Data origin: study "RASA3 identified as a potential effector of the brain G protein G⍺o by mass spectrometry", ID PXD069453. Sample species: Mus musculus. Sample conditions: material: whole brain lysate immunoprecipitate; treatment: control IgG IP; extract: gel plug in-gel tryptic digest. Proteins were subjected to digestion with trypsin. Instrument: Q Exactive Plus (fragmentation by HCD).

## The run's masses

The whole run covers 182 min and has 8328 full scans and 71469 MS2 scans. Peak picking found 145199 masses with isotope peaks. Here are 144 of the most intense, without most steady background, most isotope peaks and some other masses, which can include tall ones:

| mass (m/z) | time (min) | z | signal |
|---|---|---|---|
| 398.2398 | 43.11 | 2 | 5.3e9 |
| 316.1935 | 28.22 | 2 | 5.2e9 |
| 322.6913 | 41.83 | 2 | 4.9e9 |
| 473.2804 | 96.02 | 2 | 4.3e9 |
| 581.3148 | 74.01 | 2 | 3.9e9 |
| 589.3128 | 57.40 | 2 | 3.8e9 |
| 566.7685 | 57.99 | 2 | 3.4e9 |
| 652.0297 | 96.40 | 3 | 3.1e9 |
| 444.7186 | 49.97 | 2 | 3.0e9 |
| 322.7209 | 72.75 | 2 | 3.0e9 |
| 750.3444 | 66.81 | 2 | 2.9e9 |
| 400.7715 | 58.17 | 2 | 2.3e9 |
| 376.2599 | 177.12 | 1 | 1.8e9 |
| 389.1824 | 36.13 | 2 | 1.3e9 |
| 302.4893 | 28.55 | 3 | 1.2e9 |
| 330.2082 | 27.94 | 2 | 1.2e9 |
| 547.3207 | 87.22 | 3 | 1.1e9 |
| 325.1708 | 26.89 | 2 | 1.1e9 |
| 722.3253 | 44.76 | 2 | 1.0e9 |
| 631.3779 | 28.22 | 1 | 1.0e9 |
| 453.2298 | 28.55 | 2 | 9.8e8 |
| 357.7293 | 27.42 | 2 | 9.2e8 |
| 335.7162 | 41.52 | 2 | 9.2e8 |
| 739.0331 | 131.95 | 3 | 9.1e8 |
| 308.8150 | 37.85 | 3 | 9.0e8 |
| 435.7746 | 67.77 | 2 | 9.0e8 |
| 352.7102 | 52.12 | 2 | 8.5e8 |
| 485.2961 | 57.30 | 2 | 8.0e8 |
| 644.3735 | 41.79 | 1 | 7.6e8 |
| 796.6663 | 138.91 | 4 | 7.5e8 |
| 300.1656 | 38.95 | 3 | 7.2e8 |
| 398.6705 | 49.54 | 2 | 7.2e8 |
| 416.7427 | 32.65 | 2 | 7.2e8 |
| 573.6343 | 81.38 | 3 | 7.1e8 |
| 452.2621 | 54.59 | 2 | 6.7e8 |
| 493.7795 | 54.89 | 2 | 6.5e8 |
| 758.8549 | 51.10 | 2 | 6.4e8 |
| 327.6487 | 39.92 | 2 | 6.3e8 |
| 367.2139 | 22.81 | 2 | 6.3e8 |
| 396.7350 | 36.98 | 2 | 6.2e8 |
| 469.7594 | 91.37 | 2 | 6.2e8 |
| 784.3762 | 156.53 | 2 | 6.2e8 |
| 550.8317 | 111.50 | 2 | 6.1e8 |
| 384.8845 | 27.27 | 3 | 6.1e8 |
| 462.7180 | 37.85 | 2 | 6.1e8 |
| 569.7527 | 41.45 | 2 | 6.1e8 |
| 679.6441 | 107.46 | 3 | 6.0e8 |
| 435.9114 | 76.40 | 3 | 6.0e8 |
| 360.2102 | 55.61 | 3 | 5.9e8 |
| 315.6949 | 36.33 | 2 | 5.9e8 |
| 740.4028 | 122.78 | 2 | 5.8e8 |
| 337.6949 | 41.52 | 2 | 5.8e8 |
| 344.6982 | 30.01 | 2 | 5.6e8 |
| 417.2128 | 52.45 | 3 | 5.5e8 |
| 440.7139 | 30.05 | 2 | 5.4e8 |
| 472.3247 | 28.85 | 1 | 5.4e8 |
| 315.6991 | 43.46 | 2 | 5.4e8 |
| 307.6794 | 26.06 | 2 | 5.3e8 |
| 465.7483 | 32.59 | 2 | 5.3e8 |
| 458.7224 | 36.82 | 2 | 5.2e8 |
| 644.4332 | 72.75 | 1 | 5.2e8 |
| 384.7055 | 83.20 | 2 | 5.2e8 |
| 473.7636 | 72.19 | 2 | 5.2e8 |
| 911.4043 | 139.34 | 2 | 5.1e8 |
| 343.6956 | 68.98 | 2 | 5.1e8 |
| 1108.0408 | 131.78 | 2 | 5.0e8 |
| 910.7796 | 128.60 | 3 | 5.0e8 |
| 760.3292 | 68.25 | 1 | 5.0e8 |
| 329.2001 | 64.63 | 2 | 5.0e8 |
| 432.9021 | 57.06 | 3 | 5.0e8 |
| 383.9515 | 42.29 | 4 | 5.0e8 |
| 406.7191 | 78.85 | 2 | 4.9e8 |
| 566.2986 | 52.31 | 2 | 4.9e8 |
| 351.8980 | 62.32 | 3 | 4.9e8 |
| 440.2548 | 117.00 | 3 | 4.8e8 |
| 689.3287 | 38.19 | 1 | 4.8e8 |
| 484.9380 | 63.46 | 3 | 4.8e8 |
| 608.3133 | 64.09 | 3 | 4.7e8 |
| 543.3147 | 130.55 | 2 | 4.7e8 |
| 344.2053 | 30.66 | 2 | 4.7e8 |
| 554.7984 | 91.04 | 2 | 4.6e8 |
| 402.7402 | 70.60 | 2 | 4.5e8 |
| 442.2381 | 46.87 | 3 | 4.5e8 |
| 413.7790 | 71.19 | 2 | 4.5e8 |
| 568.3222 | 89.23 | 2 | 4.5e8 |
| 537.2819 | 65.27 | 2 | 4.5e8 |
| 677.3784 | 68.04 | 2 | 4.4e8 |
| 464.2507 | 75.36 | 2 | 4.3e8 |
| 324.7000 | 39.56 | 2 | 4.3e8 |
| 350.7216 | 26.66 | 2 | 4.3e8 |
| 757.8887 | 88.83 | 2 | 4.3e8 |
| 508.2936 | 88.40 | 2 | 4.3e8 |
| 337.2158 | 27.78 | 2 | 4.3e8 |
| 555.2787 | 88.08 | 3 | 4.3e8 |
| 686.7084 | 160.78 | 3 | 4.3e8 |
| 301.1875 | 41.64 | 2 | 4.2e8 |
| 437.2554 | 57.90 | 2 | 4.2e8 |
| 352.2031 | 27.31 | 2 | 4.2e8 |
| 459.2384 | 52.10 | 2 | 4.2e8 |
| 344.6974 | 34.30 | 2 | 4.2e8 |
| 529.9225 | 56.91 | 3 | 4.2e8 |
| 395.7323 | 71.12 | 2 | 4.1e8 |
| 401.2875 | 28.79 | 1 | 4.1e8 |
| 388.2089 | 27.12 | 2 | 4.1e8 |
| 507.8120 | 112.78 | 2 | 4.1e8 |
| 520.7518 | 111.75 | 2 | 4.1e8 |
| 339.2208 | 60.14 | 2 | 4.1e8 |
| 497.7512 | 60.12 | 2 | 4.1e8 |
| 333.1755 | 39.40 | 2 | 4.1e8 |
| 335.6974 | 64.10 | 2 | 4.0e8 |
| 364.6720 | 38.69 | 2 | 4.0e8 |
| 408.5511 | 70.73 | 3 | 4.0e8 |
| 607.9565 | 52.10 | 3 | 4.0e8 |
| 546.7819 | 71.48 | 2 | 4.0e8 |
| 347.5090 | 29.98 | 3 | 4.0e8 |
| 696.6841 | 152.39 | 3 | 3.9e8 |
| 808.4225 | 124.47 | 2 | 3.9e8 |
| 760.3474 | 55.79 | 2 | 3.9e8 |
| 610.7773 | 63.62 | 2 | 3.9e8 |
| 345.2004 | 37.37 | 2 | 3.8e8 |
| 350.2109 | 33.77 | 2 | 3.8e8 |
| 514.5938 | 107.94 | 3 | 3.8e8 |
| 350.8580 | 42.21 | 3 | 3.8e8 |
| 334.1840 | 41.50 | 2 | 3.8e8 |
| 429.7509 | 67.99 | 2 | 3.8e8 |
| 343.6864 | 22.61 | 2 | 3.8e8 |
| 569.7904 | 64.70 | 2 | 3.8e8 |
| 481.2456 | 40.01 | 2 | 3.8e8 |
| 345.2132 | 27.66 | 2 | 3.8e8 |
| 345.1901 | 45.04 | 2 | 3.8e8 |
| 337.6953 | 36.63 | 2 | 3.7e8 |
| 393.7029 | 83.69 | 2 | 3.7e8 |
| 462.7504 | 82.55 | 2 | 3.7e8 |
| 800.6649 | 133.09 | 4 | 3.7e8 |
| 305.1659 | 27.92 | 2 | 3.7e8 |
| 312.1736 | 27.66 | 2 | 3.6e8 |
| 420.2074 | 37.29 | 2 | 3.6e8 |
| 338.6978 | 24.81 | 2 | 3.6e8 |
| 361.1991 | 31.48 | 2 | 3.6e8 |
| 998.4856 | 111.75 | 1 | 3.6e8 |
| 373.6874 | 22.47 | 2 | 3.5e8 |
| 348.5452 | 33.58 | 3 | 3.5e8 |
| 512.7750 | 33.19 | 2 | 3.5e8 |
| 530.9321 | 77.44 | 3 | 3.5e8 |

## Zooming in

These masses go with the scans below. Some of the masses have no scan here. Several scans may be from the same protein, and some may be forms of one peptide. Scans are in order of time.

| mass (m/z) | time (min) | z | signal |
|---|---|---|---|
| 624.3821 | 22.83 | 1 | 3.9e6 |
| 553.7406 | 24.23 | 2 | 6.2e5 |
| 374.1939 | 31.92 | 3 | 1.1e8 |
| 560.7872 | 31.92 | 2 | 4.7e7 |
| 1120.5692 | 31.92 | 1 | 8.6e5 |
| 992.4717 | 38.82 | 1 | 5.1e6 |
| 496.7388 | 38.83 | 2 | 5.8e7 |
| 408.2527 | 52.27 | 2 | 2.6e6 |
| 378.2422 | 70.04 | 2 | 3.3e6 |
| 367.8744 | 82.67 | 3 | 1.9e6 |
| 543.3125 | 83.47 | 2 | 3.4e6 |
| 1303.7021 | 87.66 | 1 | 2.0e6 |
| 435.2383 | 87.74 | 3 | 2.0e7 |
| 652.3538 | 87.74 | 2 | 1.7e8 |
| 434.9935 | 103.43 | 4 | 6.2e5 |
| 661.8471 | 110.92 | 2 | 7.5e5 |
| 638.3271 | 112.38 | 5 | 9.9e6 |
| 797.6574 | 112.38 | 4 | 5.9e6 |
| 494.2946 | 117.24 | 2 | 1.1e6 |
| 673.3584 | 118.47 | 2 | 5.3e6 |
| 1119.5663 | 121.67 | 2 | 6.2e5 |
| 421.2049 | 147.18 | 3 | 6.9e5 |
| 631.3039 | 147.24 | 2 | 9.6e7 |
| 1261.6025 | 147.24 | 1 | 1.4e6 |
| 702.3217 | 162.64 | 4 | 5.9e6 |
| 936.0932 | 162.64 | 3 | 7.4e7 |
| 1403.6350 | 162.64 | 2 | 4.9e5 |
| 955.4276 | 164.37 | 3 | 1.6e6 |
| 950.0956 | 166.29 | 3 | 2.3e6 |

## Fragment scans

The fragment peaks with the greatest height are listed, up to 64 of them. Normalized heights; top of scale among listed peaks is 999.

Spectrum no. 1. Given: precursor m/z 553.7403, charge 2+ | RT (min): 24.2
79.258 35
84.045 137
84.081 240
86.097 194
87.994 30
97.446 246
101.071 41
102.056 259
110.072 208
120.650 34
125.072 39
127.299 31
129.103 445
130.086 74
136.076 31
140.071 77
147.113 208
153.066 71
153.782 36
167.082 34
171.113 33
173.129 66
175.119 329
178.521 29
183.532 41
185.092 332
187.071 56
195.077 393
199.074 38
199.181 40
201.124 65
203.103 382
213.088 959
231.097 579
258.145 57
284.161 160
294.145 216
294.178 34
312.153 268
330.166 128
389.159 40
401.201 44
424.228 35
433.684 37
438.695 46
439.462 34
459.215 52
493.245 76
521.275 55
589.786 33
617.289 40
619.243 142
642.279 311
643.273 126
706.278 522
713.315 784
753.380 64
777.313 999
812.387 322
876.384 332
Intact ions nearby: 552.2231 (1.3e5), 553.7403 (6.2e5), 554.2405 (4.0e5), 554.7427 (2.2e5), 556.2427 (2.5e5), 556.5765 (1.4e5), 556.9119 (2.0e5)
Peptide: (ac)-STVASC(cam)M(ox)HR, probability 0.85
Identified fragments:
777.313	y(6)
213.088	b(2)-18
713.315	y(6)-64
231.097	b(2)
706.278	y(5)
203.103	a(2)
876.384	y(7)
175.119	y(1)
812.387	y(7)-64
642.279	y(5)-64
312.153	b(3)-18
102.056	a(1)
110.072	immonium H
619.243	y(4)
330.166	b(3)
173.129	int. TV-28
201.124	int. TV
258.145	int. VAS
459.215	y(3)
438.695	y(7)^2
401.201	b(4)
389.159	y(6)^2
171.113	int. VA

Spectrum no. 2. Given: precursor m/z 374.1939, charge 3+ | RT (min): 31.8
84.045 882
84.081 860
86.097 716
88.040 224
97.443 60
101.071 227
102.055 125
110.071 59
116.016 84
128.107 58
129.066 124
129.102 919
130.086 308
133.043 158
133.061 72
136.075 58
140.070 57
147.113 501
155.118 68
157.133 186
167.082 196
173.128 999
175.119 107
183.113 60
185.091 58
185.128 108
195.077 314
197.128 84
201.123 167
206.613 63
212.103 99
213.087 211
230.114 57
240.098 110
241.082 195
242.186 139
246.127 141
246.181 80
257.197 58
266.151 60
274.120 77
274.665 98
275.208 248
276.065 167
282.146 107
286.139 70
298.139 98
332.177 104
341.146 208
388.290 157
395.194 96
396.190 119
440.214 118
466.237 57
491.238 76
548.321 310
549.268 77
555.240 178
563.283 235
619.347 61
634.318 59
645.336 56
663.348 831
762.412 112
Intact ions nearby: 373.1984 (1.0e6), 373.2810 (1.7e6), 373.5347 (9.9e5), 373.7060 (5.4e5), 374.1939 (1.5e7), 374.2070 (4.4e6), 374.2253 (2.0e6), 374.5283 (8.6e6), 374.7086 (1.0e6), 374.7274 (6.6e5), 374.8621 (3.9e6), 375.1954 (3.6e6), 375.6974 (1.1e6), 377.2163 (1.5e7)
Peptide: QETVDC(cam)LKK, probability 0.99
Identified fragments:
129.102	y(1)-18
84.045	immonium E-18
84.081	immonium K-17
663.348	y(5)
86.097	immonium L/I
147.113	y(1)
548.321	y(4)
130.086	y(1)-17
275.208	y(2)
101.071	a(1)
88.040	immonium D
341.146	b(3)-18
241.082	b(2)-17
555.240	b(5)-18
133.043	immonium C(cam)
388.290	y(3)
102.055	immonium E
440.214	b(4)-18
762.412	y(6)
240.098	b(2)-18
332.177	y(5)^2
274.665	y(4)^2
266.151	y(4)-17^2
257.197	y(2)-18
230.114	a(2)
645.336	y(5)-18

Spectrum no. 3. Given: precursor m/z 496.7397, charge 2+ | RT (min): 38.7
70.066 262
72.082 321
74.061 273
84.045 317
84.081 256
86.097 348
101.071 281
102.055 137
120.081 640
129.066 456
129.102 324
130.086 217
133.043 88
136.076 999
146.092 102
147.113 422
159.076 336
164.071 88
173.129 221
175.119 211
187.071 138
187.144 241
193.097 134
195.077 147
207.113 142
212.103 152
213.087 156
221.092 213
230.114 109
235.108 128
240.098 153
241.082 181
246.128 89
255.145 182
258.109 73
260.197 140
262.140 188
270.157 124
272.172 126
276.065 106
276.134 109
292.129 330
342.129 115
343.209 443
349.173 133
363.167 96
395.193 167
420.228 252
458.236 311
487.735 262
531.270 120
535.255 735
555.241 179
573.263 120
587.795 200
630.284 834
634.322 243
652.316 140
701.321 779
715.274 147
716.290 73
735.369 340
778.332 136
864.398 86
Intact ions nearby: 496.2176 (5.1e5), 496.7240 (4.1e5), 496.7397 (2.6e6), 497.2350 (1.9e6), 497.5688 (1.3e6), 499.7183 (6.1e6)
Compared with scan 2, this peptide measures about 128.10 Da lighter. Shared peaks include that scan's y(1). Shifted by that mass: that scan's y(3) to 260.197 (y(2) here), y(4) to 420.228 (y(3) here), y(5) to 535.255 (y(4) here), y(6) to 634.322 (y(5) here).
Peptide: QETVDC(cam)LK, probability 0.99
Identified fragments:
535.255	y(4)
147.113	y(1)
86.097	immonium L/I
735.369	y(6)
129.102	y(1)-18
72.082	immonium V
84.045	immonium E-18
101.071	a(1)
74.061	immonium T
487.735	prec-18^2
84.081	immonium K-17
420.228	y(3)
634.322	y(5)
130.086	y(1)-17
241.082	b(2)-17
555.241	b(5)-18
240.098	b(2)-18
715.274	b(6)-18
260.197	y(2)
102.055	immonium E
342.129	b(3)-17
230.114	a(2)
133.043	immonium C(cam)
258.109	b(2)

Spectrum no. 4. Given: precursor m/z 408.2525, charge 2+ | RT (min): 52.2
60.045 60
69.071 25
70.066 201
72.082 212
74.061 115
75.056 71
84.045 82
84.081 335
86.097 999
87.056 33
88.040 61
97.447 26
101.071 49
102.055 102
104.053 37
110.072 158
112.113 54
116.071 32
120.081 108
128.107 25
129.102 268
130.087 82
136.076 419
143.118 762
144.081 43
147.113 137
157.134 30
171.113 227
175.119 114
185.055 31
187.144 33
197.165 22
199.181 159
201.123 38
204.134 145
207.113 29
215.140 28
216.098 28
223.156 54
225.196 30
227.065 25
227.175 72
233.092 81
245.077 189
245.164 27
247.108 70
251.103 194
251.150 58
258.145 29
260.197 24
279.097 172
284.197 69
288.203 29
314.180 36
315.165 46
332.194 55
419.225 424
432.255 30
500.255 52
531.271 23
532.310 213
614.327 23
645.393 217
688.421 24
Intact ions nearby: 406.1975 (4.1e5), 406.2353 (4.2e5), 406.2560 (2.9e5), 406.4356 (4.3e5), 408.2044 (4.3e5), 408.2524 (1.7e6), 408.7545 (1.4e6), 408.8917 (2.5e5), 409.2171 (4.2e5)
Peptide: GILISQGK, probability 0.99
Identified fragments:
86.097	immonium L/I
143.118	a(2)
419.225	y(4)
84.081	immonium K-17
129.102	y(1)-18
171.113	b(2)
645.393	y(6)
532.310	y(5)
199.181	int. IL-28
204.134	y(2)
147.113	y(1)
84.045	immonium Q-17
130.087	y(1)-17
227.175	int. IL
284.197	b(3)
60.045	immonium S
332.194	y(3)
101.071	immonium Q
315.165	y(3)-17
201.123	int. IS
314.180	y(3)-18
258.145	y(5)-17^2
216.098	int. SQ

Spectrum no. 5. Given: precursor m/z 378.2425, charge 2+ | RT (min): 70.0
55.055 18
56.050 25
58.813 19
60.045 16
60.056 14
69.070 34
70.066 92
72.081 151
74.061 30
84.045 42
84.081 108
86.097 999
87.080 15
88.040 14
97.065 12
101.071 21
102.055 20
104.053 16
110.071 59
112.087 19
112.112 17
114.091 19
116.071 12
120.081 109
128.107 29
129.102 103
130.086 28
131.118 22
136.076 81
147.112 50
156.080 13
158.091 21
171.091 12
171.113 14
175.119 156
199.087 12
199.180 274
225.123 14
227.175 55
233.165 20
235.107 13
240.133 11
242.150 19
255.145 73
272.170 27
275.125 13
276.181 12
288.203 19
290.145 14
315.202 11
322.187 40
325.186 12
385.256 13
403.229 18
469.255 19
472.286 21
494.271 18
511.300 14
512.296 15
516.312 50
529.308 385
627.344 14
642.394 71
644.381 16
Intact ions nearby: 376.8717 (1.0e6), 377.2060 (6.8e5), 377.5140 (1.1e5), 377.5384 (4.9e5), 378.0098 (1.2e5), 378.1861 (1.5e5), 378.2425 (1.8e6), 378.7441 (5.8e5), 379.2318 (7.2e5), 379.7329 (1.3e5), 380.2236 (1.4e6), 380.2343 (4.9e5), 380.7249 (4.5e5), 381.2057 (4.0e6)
Peptide: LLGSLPR, probability 0.99
Identified fragments:
86.097	immonium L/I
529.308	y(5)
199.180	a(2)
175.119	y(1)
70.066	immonium P
255.145	y(2)-17
642.394	y(6)
227.175	b(2)
272.170	y(2)
158.091	y(1)-17
472.286	y(4)
112.087	immonium R-17
60.045	immonium S
171.113	int. LG
511.300	y(5)-18
385.256	y(3)

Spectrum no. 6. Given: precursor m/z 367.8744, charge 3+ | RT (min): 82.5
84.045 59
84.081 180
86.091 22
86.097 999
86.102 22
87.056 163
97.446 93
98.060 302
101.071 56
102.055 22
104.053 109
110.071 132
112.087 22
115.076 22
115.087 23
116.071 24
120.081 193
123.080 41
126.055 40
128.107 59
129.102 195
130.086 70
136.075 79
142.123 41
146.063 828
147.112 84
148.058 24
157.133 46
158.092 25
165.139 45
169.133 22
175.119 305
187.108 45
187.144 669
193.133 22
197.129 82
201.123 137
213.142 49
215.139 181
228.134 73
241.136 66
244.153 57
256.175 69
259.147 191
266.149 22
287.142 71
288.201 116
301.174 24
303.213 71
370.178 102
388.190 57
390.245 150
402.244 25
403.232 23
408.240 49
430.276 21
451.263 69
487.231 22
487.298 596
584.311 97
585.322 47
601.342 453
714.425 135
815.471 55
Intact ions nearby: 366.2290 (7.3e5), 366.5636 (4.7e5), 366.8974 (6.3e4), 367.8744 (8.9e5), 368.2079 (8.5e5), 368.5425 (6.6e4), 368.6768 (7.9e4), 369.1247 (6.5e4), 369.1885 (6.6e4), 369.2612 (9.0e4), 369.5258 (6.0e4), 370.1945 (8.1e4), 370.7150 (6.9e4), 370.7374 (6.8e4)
Peptide: (ac)-MLTINPSKR, probability 0.80
Identified fragments:
86.097	immonium L/I
146.063	a(1)
187.144	int. LT-28
487.298	y(4)
601.342	y(5)
175.119	y(1)
259.147	a(2)
215.139	int. LT
84.081	immonium K-17
87.056	immonium N
390.245	y(3)
714.425	y(6)
104.053	immonium M
370.178	b(3)-18
584.311	y(5)-17
197.129	int. LT-18
228.134	int. IN
287.142	b(2)
303.213	y(2)
244.153	y(4)^2
388.190	b(3)
815.471	y(7)
408.240	y(7)^2
158.092	y(1)-17
301.174	y(5)^2
112.087	immonium R-17

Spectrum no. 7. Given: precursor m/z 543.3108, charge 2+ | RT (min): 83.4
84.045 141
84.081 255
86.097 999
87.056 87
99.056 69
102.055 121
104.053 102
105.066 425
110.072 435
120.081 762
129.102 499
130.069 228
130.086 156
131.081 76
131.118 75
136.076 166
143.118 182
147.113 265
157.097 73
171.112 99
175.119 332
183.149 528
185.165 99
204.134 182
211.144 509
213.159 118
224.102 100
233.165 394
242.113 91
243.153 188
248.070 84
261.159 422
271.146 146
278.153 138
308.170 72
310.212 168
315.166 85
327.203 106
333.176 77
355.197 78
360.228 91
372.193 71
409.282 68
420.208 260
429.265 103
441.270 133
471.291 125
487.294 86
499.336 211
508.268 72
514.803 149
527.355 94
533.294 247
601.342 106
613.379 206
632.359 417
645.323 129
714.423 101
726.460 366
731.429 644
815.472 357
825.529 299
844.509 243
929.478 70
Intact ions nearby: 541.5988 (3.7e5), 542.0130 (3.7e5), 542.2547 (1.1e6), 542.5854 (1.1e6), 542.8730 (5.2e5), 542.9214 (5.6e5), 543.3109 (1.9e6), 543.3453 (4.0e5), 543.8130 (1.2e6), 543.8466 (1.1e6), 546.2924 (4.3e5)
Peptide: none found

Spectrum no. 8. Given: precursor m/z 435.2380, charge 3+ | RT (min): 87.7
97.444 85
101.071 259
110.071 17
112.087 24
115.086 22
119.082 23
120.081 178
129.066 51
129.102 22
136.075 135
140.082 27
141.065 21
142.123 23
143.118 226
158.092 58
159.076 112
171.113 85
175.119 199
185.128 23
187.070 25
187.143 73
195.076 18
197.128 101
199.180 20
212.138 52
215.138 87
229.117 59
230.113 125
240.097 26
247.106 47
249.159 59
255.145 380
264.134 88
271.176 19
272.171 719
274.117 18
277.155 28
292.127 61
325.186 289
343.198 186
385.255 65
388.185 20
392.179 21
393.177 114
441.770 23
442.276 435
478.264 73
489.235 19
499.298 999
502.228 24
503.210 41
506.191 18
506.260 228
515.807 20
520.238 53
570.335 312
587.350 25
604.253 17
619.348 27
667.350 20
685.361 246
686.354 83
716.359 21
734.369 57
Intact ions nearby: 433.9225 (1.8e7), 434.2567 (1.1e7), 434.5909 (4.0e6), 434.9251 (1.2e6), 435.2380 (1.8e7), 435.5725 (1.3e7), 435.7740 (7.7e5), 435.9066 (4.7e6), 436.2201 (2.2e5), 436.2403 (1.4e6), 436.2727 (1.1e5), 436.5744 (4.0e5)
Peptide: ITQYLDAGGIPR, probability 0.99
Identified fragments:
499.298	y(5)
272.171	y(2)
442.276	y(4)
255.145	y(2)-17
570.335	y(6)
325.186	b(3)-18
101.071	immonium Q
685.361	y(7)
506.260	b(4)
143.118	int. GI-28
175.119	y(1)
343.198	b(3)
136.075	immonium Y
230.113	int. TQ
393.177	int. TQY
159.076	int. DA-28
197.128	b(2)-18
264.134	int. QY-28
215.138	b(2)
171.113	int. GI
187.143	a(2)
478.264	a(4)
385.255	y(3)
292.127	int. QY
229.117	int. LD
158.092	y(1)-17
734.369	b(6)
520.238	int. QYLD
129.066	int. AG
277.155	y(6)-17^2
619.348	b(5)
187.070	int. DA
112.087	immonium R-17
392.179	int. YLD
716.359	b(6)-18
667.350	y(7)-18
489.235	b(4)-17

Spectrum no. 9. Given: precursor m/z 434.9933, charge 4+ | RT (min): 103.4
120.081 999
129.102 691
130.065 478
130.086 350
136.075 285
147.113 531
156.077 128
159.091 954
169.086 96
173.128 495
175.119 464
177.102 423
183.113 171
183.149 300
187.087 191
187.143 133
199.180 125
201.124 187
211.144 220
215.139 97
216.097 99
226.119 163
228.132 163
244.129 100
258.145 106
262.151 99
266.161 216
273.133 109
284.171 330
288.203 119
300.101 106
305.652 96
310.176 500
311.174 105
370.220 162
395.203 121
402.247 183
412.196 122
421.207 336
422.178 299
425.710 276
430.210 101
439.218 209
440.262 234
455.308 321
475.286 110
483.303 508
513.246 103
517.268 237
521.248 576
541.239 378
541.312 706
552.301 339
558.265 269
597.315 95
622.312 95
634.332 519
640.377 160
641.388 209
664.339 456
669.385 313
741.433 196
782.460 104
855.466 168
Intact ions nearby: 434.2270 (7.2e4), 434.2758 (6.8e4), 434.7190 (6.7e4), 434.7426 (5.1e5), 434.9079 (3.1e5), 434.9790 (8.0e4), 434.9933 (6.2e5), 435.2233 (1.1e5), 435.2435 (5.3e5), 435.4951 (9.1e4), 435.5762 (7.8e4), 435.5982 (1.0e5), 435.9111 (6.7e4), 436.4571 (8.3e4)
Peptide: DKWQPLLNTVTGVHK at M+1, probability 0.99
Identified fragments:
159.091	immonium W
541.312	y(5)
129.102	y(1)-18
147.113	y(1)
541.239	b(4)-17
130.086	y(1)-17
284.171	y(2)
558.265	b(4)
440.262	y(4)
266.161	y(2)-18
741.433	y(7)
855.466	y(8)
226.119	b(2)-18
640.377	y(6)
412.196	b(3)-18
395.203	int. TGVH
258.145	int. VTG
430.210	b(3)
244.129	b(2)
262.151	y(5)-18^2

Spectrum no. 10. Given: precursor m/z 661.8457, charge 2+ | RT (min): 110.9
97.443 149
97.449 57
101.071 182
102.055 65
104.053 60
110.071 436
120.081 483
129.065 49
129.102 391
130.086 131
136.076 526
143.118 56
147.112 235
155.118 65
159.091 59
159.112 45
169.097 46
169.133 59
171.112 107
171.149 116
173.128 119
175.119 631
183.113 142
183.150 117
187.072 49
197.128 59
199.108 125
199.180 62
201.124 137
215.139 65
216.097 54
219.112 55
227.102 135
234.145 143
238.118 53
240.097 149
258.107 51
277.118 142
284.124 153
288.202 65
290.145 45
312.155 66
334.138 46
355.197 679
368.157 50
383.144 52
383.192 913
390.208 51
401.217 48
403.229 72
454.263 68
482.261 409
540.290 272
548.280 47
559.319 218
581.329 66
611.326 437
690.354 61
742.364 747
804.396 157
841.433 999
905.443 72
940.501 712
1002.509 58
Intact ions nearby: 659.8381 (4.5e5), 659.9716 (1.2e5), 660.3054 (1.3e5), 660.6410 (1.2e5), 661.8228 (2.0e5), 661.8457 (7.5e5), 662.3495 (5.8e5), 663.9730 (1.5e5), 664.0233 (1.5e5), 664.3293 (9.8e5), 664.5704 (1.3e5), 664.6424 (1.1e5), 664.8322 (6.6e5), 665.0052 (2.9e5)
Peptide: (pyro)-QTAVVVMAHLDR, probability 0.99
Identified fragments:
841.433	y(7)
383.192	b(4)
742.364	y(6)
940.501	y(8)
355.197	a(4)
175.119	y(1)
611.326	y(5)
110.071	immonium H
482.261	b(5)
540.290	y(4)
101.071	immonium Q
284.124	b(3)
171.112	int. AV
403.229	y(3)
454.263	a(5)
581.329	b(6)
104.053	immonium M
143.118	int. AV-28
290.145	y(2)

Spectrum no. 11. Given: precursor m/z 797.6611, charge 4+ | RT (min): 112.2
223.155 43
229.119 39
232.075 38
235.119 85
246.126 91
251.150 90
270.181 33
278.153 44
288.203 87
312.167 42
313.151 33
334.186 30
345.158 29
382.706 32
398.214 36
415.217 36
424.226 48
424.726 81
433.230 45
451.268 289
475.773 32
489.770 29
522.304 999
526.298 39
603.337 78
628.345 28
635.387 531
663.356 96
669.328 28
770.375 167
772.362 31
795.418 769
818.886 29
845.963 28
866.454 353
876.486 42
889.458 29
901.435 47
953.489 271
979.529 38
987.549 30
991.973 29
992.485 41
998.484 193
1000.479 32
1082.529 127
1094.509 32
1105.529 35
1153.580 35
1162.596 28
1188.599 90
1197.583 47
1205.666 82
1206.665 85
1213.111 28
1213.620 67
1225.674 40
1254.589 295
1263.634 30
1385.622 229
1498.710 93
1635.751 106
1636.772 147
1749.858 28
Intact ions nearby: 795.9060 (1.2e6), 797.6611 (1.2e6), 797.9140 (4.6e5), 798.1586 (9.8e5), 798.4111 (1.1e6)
Peptide: NSKPVHTTILNPHIHLMGDESAC(cam)IAYIR, probability 0.99
Identified fragments:
522.304	y(4)
795.418	y(6)
635.387	y(5)
866.454	y(7)
1254.589	y(11)
451.268	y(3)
953.489	y(8)
1385.622	y(12)
1082.529	y(9)
1635.751	y(14)
663.356	b(6)
1498.710	y(13)
251.150	int. HI
1188.599	b(22)-17^2
288.203	y(2)
235.119	int. PH
1206.665	b(11)+i
1205.666	b(11)
603.337	b(11)^2
424.226	b(8)-18^2
433.230	b(8)^2
223.155	int. HI-28
312.167	b(3)-18
526.298	b(5)
232.075	int. AC(cam)
398.214	y(6)^2
1153.580	y(20)-17^2
313.151	b(3)-17
382.706	b(7)^2
334.186	int. PVH
489.770	b(9)^2
345.158	int. AC(cam)I
991.973	y(17)^2

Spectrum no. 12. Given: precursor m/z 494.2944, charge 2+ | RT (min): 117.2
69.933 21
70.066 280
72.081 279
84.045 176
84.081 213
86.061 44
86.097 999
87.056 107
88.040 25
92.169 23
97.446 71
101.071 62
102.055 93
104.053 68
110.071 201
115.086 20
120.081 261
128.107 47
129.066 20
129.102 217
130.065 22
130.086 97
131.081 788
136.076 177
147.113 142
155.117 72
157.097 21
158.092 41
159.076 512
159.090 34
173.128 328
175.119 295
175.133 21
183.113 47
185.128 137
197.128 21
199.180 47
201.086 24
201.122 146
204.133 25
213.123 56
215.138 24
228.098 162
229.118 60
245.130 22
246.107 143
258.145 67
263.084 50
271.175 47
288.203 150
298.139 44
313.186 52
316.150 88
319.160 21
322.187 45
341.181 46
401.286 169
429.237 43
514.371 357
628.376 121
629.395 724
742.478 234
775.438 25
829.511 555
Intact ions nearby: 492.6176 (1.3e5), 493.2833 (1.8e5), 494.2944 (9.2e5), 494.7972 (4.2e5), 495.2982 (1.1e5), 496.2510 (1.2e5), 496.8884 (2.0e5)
Peptide: SASLDLLLR, probability 0.99
Identified fragments:
86.097	immonium L/I
131.081	a(2)
629.395	y(5)
829.511	y(7)
159.076	b(2)
514.371	y(4)
173.128	int. SL-28
175.119	y(1)
742.478	y(6)
401.286	y(3)
228.098	b(3)-18
288.203	y(2)
201.122	int. SL
246.107	b(3)
316.150	int. SLD
229.118	int. LD
183.113	int. SL-18
271.175	y(2)-17
341.181	b(4)-18
298.139	int. SLD-18
429.237	int. SLDL
158.092	y(1)-17
88.040	immonium D

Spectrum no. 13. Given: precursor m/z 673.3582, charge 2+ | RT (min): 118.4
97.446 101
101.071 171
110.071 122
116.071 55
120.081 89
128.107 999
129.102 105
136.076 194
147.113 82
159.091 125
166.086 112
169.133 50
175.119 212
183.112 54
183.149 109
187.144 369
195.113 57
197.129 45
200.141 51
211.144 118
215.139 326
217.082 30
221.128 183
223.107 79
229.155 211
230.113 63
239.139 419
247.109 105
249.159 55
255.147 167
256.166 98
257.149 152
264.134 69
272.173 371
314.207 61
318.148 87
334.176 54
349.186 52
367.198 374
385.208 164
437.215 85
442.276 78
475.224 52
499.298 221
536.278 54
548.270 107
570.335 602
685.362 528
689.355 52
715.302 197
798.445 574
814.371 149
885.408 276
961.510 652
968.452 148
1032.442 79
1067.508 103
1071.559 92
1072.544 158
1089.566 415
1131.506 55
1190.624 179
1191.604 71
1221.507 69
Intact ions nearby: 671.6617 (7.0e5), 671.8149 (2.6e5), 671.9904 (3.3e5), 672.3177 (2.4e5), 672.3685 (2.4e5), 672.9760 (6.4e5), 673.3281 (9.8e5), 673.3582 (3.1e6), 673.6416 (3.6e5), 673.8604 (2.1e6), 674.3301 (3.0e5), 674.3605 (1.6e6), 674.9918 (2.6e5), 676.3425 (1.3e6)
Compared with scan 8, the neutral mass is about 42.01 Da heavier. Recurring here: that scan's y(1), y(2), y(4), y(5), y(6) and y(7). Moved by the same mass: that scan's b(2) to 257.149, b(3) to 385.208, b(4) to 548.270.
Peptide: (ac)-ITQYLDAGGIPR, probability 0.85
Identified fragments:
128.107	a(1)
961.510	y(9)
570.335	y(6)
798.445	y(8)
685.362	y(7)
239.139	b(2)-18
1089.566	y(10)
367.198	b(3)-18
272.173	y(2)
499.298	y(5)
175.119	y(1)
229.155	a(2)
136.076	immonium Y
1190.624	y(11)
101.071	immonium Q
255.147	y(2)-17
385.208	b(3)
1072.544	y(10)-17
257.149	b(2)
211.144	int. IP
183.149	int. IP-28
548.270	b(4)
1071.559	y(10)-18
442.276	y(4)
230.113	int. TQ
334.176	y(7)-18^2
536.278	y(10)-18^2

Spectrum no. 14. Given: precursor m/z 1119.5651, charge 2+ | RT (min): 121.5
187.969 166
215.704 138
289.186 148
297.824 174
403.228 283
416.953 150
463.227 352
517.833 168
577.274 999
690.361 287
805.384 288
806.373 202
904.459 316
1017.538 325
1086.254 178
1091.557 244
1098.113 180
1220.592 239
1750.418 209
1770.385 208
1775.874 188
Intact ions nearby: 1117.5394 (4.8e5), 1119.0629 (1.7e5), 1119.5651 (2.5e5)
Peptide: unidentified

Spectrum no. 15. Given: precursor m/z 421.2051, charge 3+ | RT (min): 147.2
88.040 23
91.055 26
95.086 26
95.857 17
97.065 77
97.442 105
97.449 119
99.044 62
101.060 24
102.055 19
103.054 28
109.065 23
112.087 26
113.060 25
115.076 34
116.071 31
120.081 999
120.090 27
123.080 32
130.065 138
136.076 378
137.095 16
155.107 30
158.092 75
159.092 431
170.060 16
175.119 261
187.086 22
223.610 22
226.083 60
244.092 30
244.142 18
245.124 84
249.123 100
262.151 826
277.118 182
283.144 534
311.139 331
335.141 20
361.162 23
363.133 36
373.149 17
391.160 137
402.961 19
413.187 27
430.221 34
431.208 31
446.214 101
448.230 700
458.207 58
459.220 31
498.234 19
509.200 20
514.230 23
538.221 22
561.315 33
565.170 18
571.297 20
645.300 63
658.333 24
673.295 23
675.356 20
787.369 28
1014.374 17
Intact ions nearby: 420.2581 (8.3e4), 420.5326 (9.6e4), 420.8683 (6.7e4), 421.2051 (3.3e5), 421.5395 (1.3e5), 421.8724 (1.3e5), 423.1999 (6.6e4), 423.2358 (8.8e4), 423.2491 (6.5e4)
Peptide: FYFENLWSR, probability 0.99
Identified fragments:
120.081	immonium F
262.151	y(2)
448.230	y(3)
283.144	a(2)
159.092	immonium W
136.076	immonium Y
311.139	b(2)
175.119	y(1)
277.118	int. FE
391.160	int. FEN
249.123	int. FE-28
245.124	y(2)-17
158.092	y(1)-17
226.083	int. EN-18
458.207	b(3)
430.221	y(3)-18
561.315	y(4)
431.208	y(3)-17
244.092	int. EN
787.369	y(6)-17
112.087	immonium R-17
658.333	y(5)-17
675.356	y(5)
102.055	immonium E
244.142	y(2)-18
373.149	int. FEN-18

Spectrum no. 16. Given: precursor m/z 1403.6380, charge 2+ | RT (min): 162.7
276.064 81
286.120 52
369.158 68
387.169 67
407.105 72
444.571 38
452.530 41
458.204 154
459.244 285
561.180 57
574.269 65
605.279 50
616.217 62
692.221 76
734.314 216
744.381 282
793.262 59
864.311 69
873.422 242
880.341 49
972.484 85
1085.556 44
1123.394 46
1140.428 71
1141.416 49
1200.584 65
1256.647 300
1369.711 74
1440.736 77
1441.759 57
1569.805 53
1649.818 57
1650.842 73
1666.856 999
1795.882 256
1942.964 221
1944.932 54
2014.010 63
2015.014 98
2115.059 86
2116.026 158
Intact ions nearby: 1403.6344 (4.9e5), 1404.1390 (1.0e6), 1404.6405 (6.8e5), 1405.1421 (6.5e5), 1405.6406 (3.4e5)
Peptide: MC(cam)DPGMTAFEPEALGNLVEGLDFHR, probability 0.99
Identified fragments:
1666.856	y(15)
1256.647	y(11)
459.244	y(3)
744.381	y(6)
1795.882	y(16)
873.422	y(7)
1942.964	y(17)
458.204	int. PGMTA
2015.014	y(18)+i
2115.059	y(19)
972.484	y(8)
276.064	int. C(cam)D
1440.736	y(13)
692.221	b(6)
1369.711	y(12)
407.105	b(3)
1140.428	b(10)
864.311	b(8)
387.169	int. PGMT
1200.584	y(22)^2
574.269	y(4)
2014.010	y(18)
793.262	b(7)
1649.818	y(15)-17
561.180	b(5)
1569.805	y(14)
286.120	int. PGM
605.279	int. PGMTAF
1085.556	y(9)

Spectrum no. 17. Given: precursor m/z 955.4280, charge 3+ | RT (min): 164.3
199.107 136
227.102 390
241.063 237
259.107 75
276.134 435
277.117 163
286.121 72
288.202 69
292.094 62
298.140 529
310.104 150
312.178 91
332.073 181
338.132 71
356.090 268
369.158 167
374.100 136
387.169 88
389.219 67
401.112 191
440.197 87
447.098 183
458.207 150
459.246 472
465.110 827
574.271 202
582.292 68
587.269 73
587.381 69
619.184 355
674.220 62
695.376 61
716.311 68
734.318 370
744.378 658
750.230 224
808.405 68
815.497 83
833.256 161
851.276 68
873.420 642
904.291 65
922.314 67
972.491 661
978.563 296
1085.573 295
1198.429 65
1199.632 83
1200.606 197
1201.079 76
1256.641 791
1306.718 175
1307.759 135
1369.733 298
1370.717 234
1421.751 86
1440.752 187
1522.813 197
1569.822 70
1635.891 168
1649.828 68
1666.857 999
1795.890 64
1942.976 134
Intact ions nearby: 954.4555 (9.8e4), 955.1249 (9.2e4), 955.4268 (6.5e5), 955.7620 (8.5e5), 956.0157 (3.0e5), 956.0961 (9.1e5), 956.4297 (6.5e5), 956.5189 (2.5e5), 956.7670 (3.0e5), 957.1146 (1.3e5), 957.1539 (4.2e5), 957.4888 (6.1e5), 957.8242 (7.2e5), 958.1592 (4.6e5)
Compared with scan 16, the neutral mass is about 58.00 Da heavier. Shared peaks include that scan's y(11), y(12), y(13), y(14), y(15), y(16), y(17) and y(22)^2. Shifted by that mass: scan 16's b(3) to 465.110, b(5) to 619.184, b(6) to 750.230, b(7) to 851.276, b(8) to 922.314.
Peptide: (ac)-M(ox)C(cam)DPGMTAFEPEALGNLVEGLDFHR, probability 0.90
Identified fragments:
1666.857	y(15)
465.110	b(3)
1256.641	y(11)
972.491	y(8)
744.378	y(6)
873.420	y(7)
298.140	int. PEA
459.246	y(3)
227.102	int. EP
619.184	b(5)
1369.733	y(12)
1085.573	y(9)
750.230	b(6)
574.271	y(4)
1200.606	y(22)^2
401.112	b(3)-64
1440.752	y(13)
447.098	b(3)-18
332.073	b(2)-18
277.117	int. FE
833.256	b(7)-18
458.207	int. PGMTA
199.107	int. EP-28
1942.976	y(17)
312.178	y(2)
387.169	int. PGMT
1199.632	y(10)
259.107	int. FE-18
286.121	int. PGM
1569.822	y(14)
851.276	b(7)
582.292	int. PEALGN
1649.828	y(15)-17
922.314	b(8)
1198.429	b(10)
904.291	b(8)-18
1795.890	y(16)

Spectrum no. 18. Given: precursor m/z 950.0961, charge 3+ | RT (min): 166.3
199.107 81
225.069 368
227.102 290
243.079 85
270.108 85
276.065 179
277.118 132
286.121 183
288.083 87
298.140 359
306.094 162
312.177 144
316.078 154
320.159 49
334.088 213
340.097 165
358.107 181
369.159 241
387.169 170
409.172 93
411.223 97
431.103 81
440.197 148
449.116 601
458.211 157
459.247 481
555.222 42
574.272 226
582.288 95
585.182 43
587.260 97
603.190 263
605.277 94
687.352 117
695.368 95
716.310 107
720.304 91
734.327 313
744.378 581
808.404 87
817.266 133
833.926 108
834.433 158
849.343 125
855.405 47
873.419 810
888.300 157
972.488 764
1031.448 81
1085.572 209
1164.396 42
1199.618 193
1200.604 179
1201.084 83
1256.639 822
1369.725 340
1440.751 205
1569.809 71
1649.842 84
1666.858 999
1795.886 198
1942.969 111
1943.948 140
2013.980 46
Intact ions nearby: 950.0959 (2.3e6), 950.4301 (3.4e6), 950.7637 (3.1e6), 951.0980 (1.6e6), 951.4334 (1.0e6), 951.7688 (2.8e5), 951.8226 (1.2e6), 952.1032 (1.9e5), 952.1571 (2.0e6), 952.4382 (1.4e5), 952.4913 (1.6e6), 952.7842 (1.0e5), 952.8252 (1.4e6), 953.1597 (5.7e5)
Compared with scan 17, this peptide measures about 16.00 Da lighter. Shared peaks include that scan's y(10), y(11), y(12), y(13), y(14), y(15), y(16) and y(17). Shifted by that mass: that scan's b(3) to 449.116, b(5) to 603.190.
Peptide: (ac)-MC(cam)DPGMTAFEPEALGNLVEGLDFHR, probability 0.85
Identified fragments:
1666.858	y(15)
1256.639	y(11)
873.419	y(7)
972.488	y(8)
449.116	b(3)
744.378	y(6)
459.247	y(3)
298.140	int. PEA
1369.725	y(12)
227.102	int. EP
603.190	b(5)
574.272	y(4)
334.088	b(2)
1085.572	y(9)
1440.751	y(13)
1795.886	y(16)
1199.618	y(10)
286.121	int. PGM
276.065	int. C(cam)D
387.169	int. PGMT
306.094	a(2)
834.433	y(15)^2+i
888.300	b(8)-18
316.078	b(2)-18
312.177	y(2)
817.266	b(7)-18
277.118	int. FE
687.352	y(5)
1942.969	y(17)
833.926	y(15)^2
411.223	int. PEAL
582.288	int. PEALGN
605.277	int. PGMTAF
270.108	int. DPG
1649.842	y(15)-17
199.107	int. EP-28
431.103	b(3)-18
1569.809	y(14)
320.159	int. TAF
855.405	y(7)-18
2013.980	y(18)
585.182	b(5)-18

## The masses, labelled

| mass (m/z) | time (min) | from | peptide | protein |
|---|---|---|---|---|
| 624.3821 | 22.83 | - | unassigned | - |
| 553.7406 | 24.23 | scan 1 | (ac)-STVASC(cam)M(ox)HR | Camk2a |
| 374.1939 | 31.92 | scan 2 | QETVDC(cam)LKK | Camk2a (or a close relative) |
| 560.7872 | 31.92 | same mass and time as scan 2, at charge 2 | QETVDC(cam)LKK | Camk2a (or a close relative) |
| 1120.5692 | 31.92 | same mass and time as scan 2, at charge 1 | QETVDC(cam)LKK | Camk2a (or a close relative) |
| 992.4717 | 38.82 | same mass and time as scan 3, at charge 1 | QETVDC(cam)LK | Camk2a (or a close relative) |
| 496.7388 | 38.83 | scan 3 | QETVDC(cam)LK | Camk2a (or a close relative) |
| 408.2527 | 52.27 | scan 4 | GILISQGK | Herc2 |
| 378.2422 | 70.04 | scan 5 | LLGSLPR | Herc2 (or a close relative) |
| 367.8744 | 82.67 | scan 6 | (ac)-MLTINPSKR (uncertain) | Camk2a, if the peptide is right |
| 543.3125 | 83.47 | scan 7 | unassigned | - |
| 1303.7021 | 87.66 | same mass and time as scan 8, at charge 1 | ITQYLDAGGIPR | Camk2a |
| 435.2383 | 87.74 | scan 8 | ITQYLDAGGIPR | Camk2a |
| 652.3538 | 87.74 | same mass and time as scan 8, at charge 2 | ITQYLDAGGIPR | Camk2a |
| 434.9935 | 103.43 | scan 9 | DKWQPLLNTVTGVHK at M+1 | Herc2 |
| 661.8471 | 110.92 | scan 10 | (pyro)-QTAVVVMAHLDR | Herc2 |
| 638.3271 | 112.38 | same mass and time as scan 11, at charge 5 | NSKPVHTTILNPHIHLMGDESAC(cam)IAYIR | Camk2a |
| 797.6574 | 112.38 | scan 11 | NSKPVHTTILNPHIHLMGDESAC(cam)IAYIR | Camk2a |
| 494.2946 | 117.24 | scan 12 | SASLDLLLR | Herc2 |
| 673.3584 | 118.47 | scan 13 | (ac)-ITQYLDAGGIPR | Camk2a |
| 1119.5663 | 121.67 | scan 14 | unassigned | - |
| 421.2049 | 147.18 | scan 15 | FYFENLWSR | Camk2a |
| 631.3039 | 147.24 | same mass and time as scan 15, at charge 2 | FYFENLWSR | Camk2a |
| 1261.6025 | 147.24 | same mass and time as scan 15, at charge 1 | FYFENLWSR | Camk2a |
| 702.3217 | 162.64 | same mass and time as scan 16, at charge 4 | MC(cam)DPGMTAFEPEALGNLVEGLDFHR | Camk2a |
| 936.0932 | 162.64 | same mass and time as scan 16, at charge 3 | MC(cam)DPGMTAFEPEALGNLVEGLDFHR | Camk2a |
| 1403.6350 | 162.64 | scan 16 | MC(cam)DPGMTAFEPEALGNLVEGLDFHR | Camk2a |
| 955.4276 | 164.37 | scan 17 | (ac)-M(ox)C(cam)DPGMTAFEPEALGNLVEGLDFHR | Camk2a |
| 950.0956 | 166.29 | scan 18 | (ac)-MC(cam)DPGMTAFEPEALGNLVEGLDFHR | Camk2a |

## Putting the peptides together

- Scans 1, 2, 3, 8, 11, 13, 15, 16, 17 and 18: 7 peptides of Calcium/calmodulin-dependent protein kinase type II subunit alpha (Camk2a, P11798). These scans cover residues 275-292 and 372-445 of its 478 residues. 2 of the peptides could also come from a close relative. Scan 6 may belong here too.
- Scans 4, 5, 9, 10 and 12: 5 peptides of E3 ubiquitin-protein ligase HERC2 (Herc2, Q4U2R1). These scans cover residues 392-403, 1049-1057, 1537-1543, 1605-1619 and 4391-4398 of its 4836 residues. 1 of the peptides could also come from a close relative.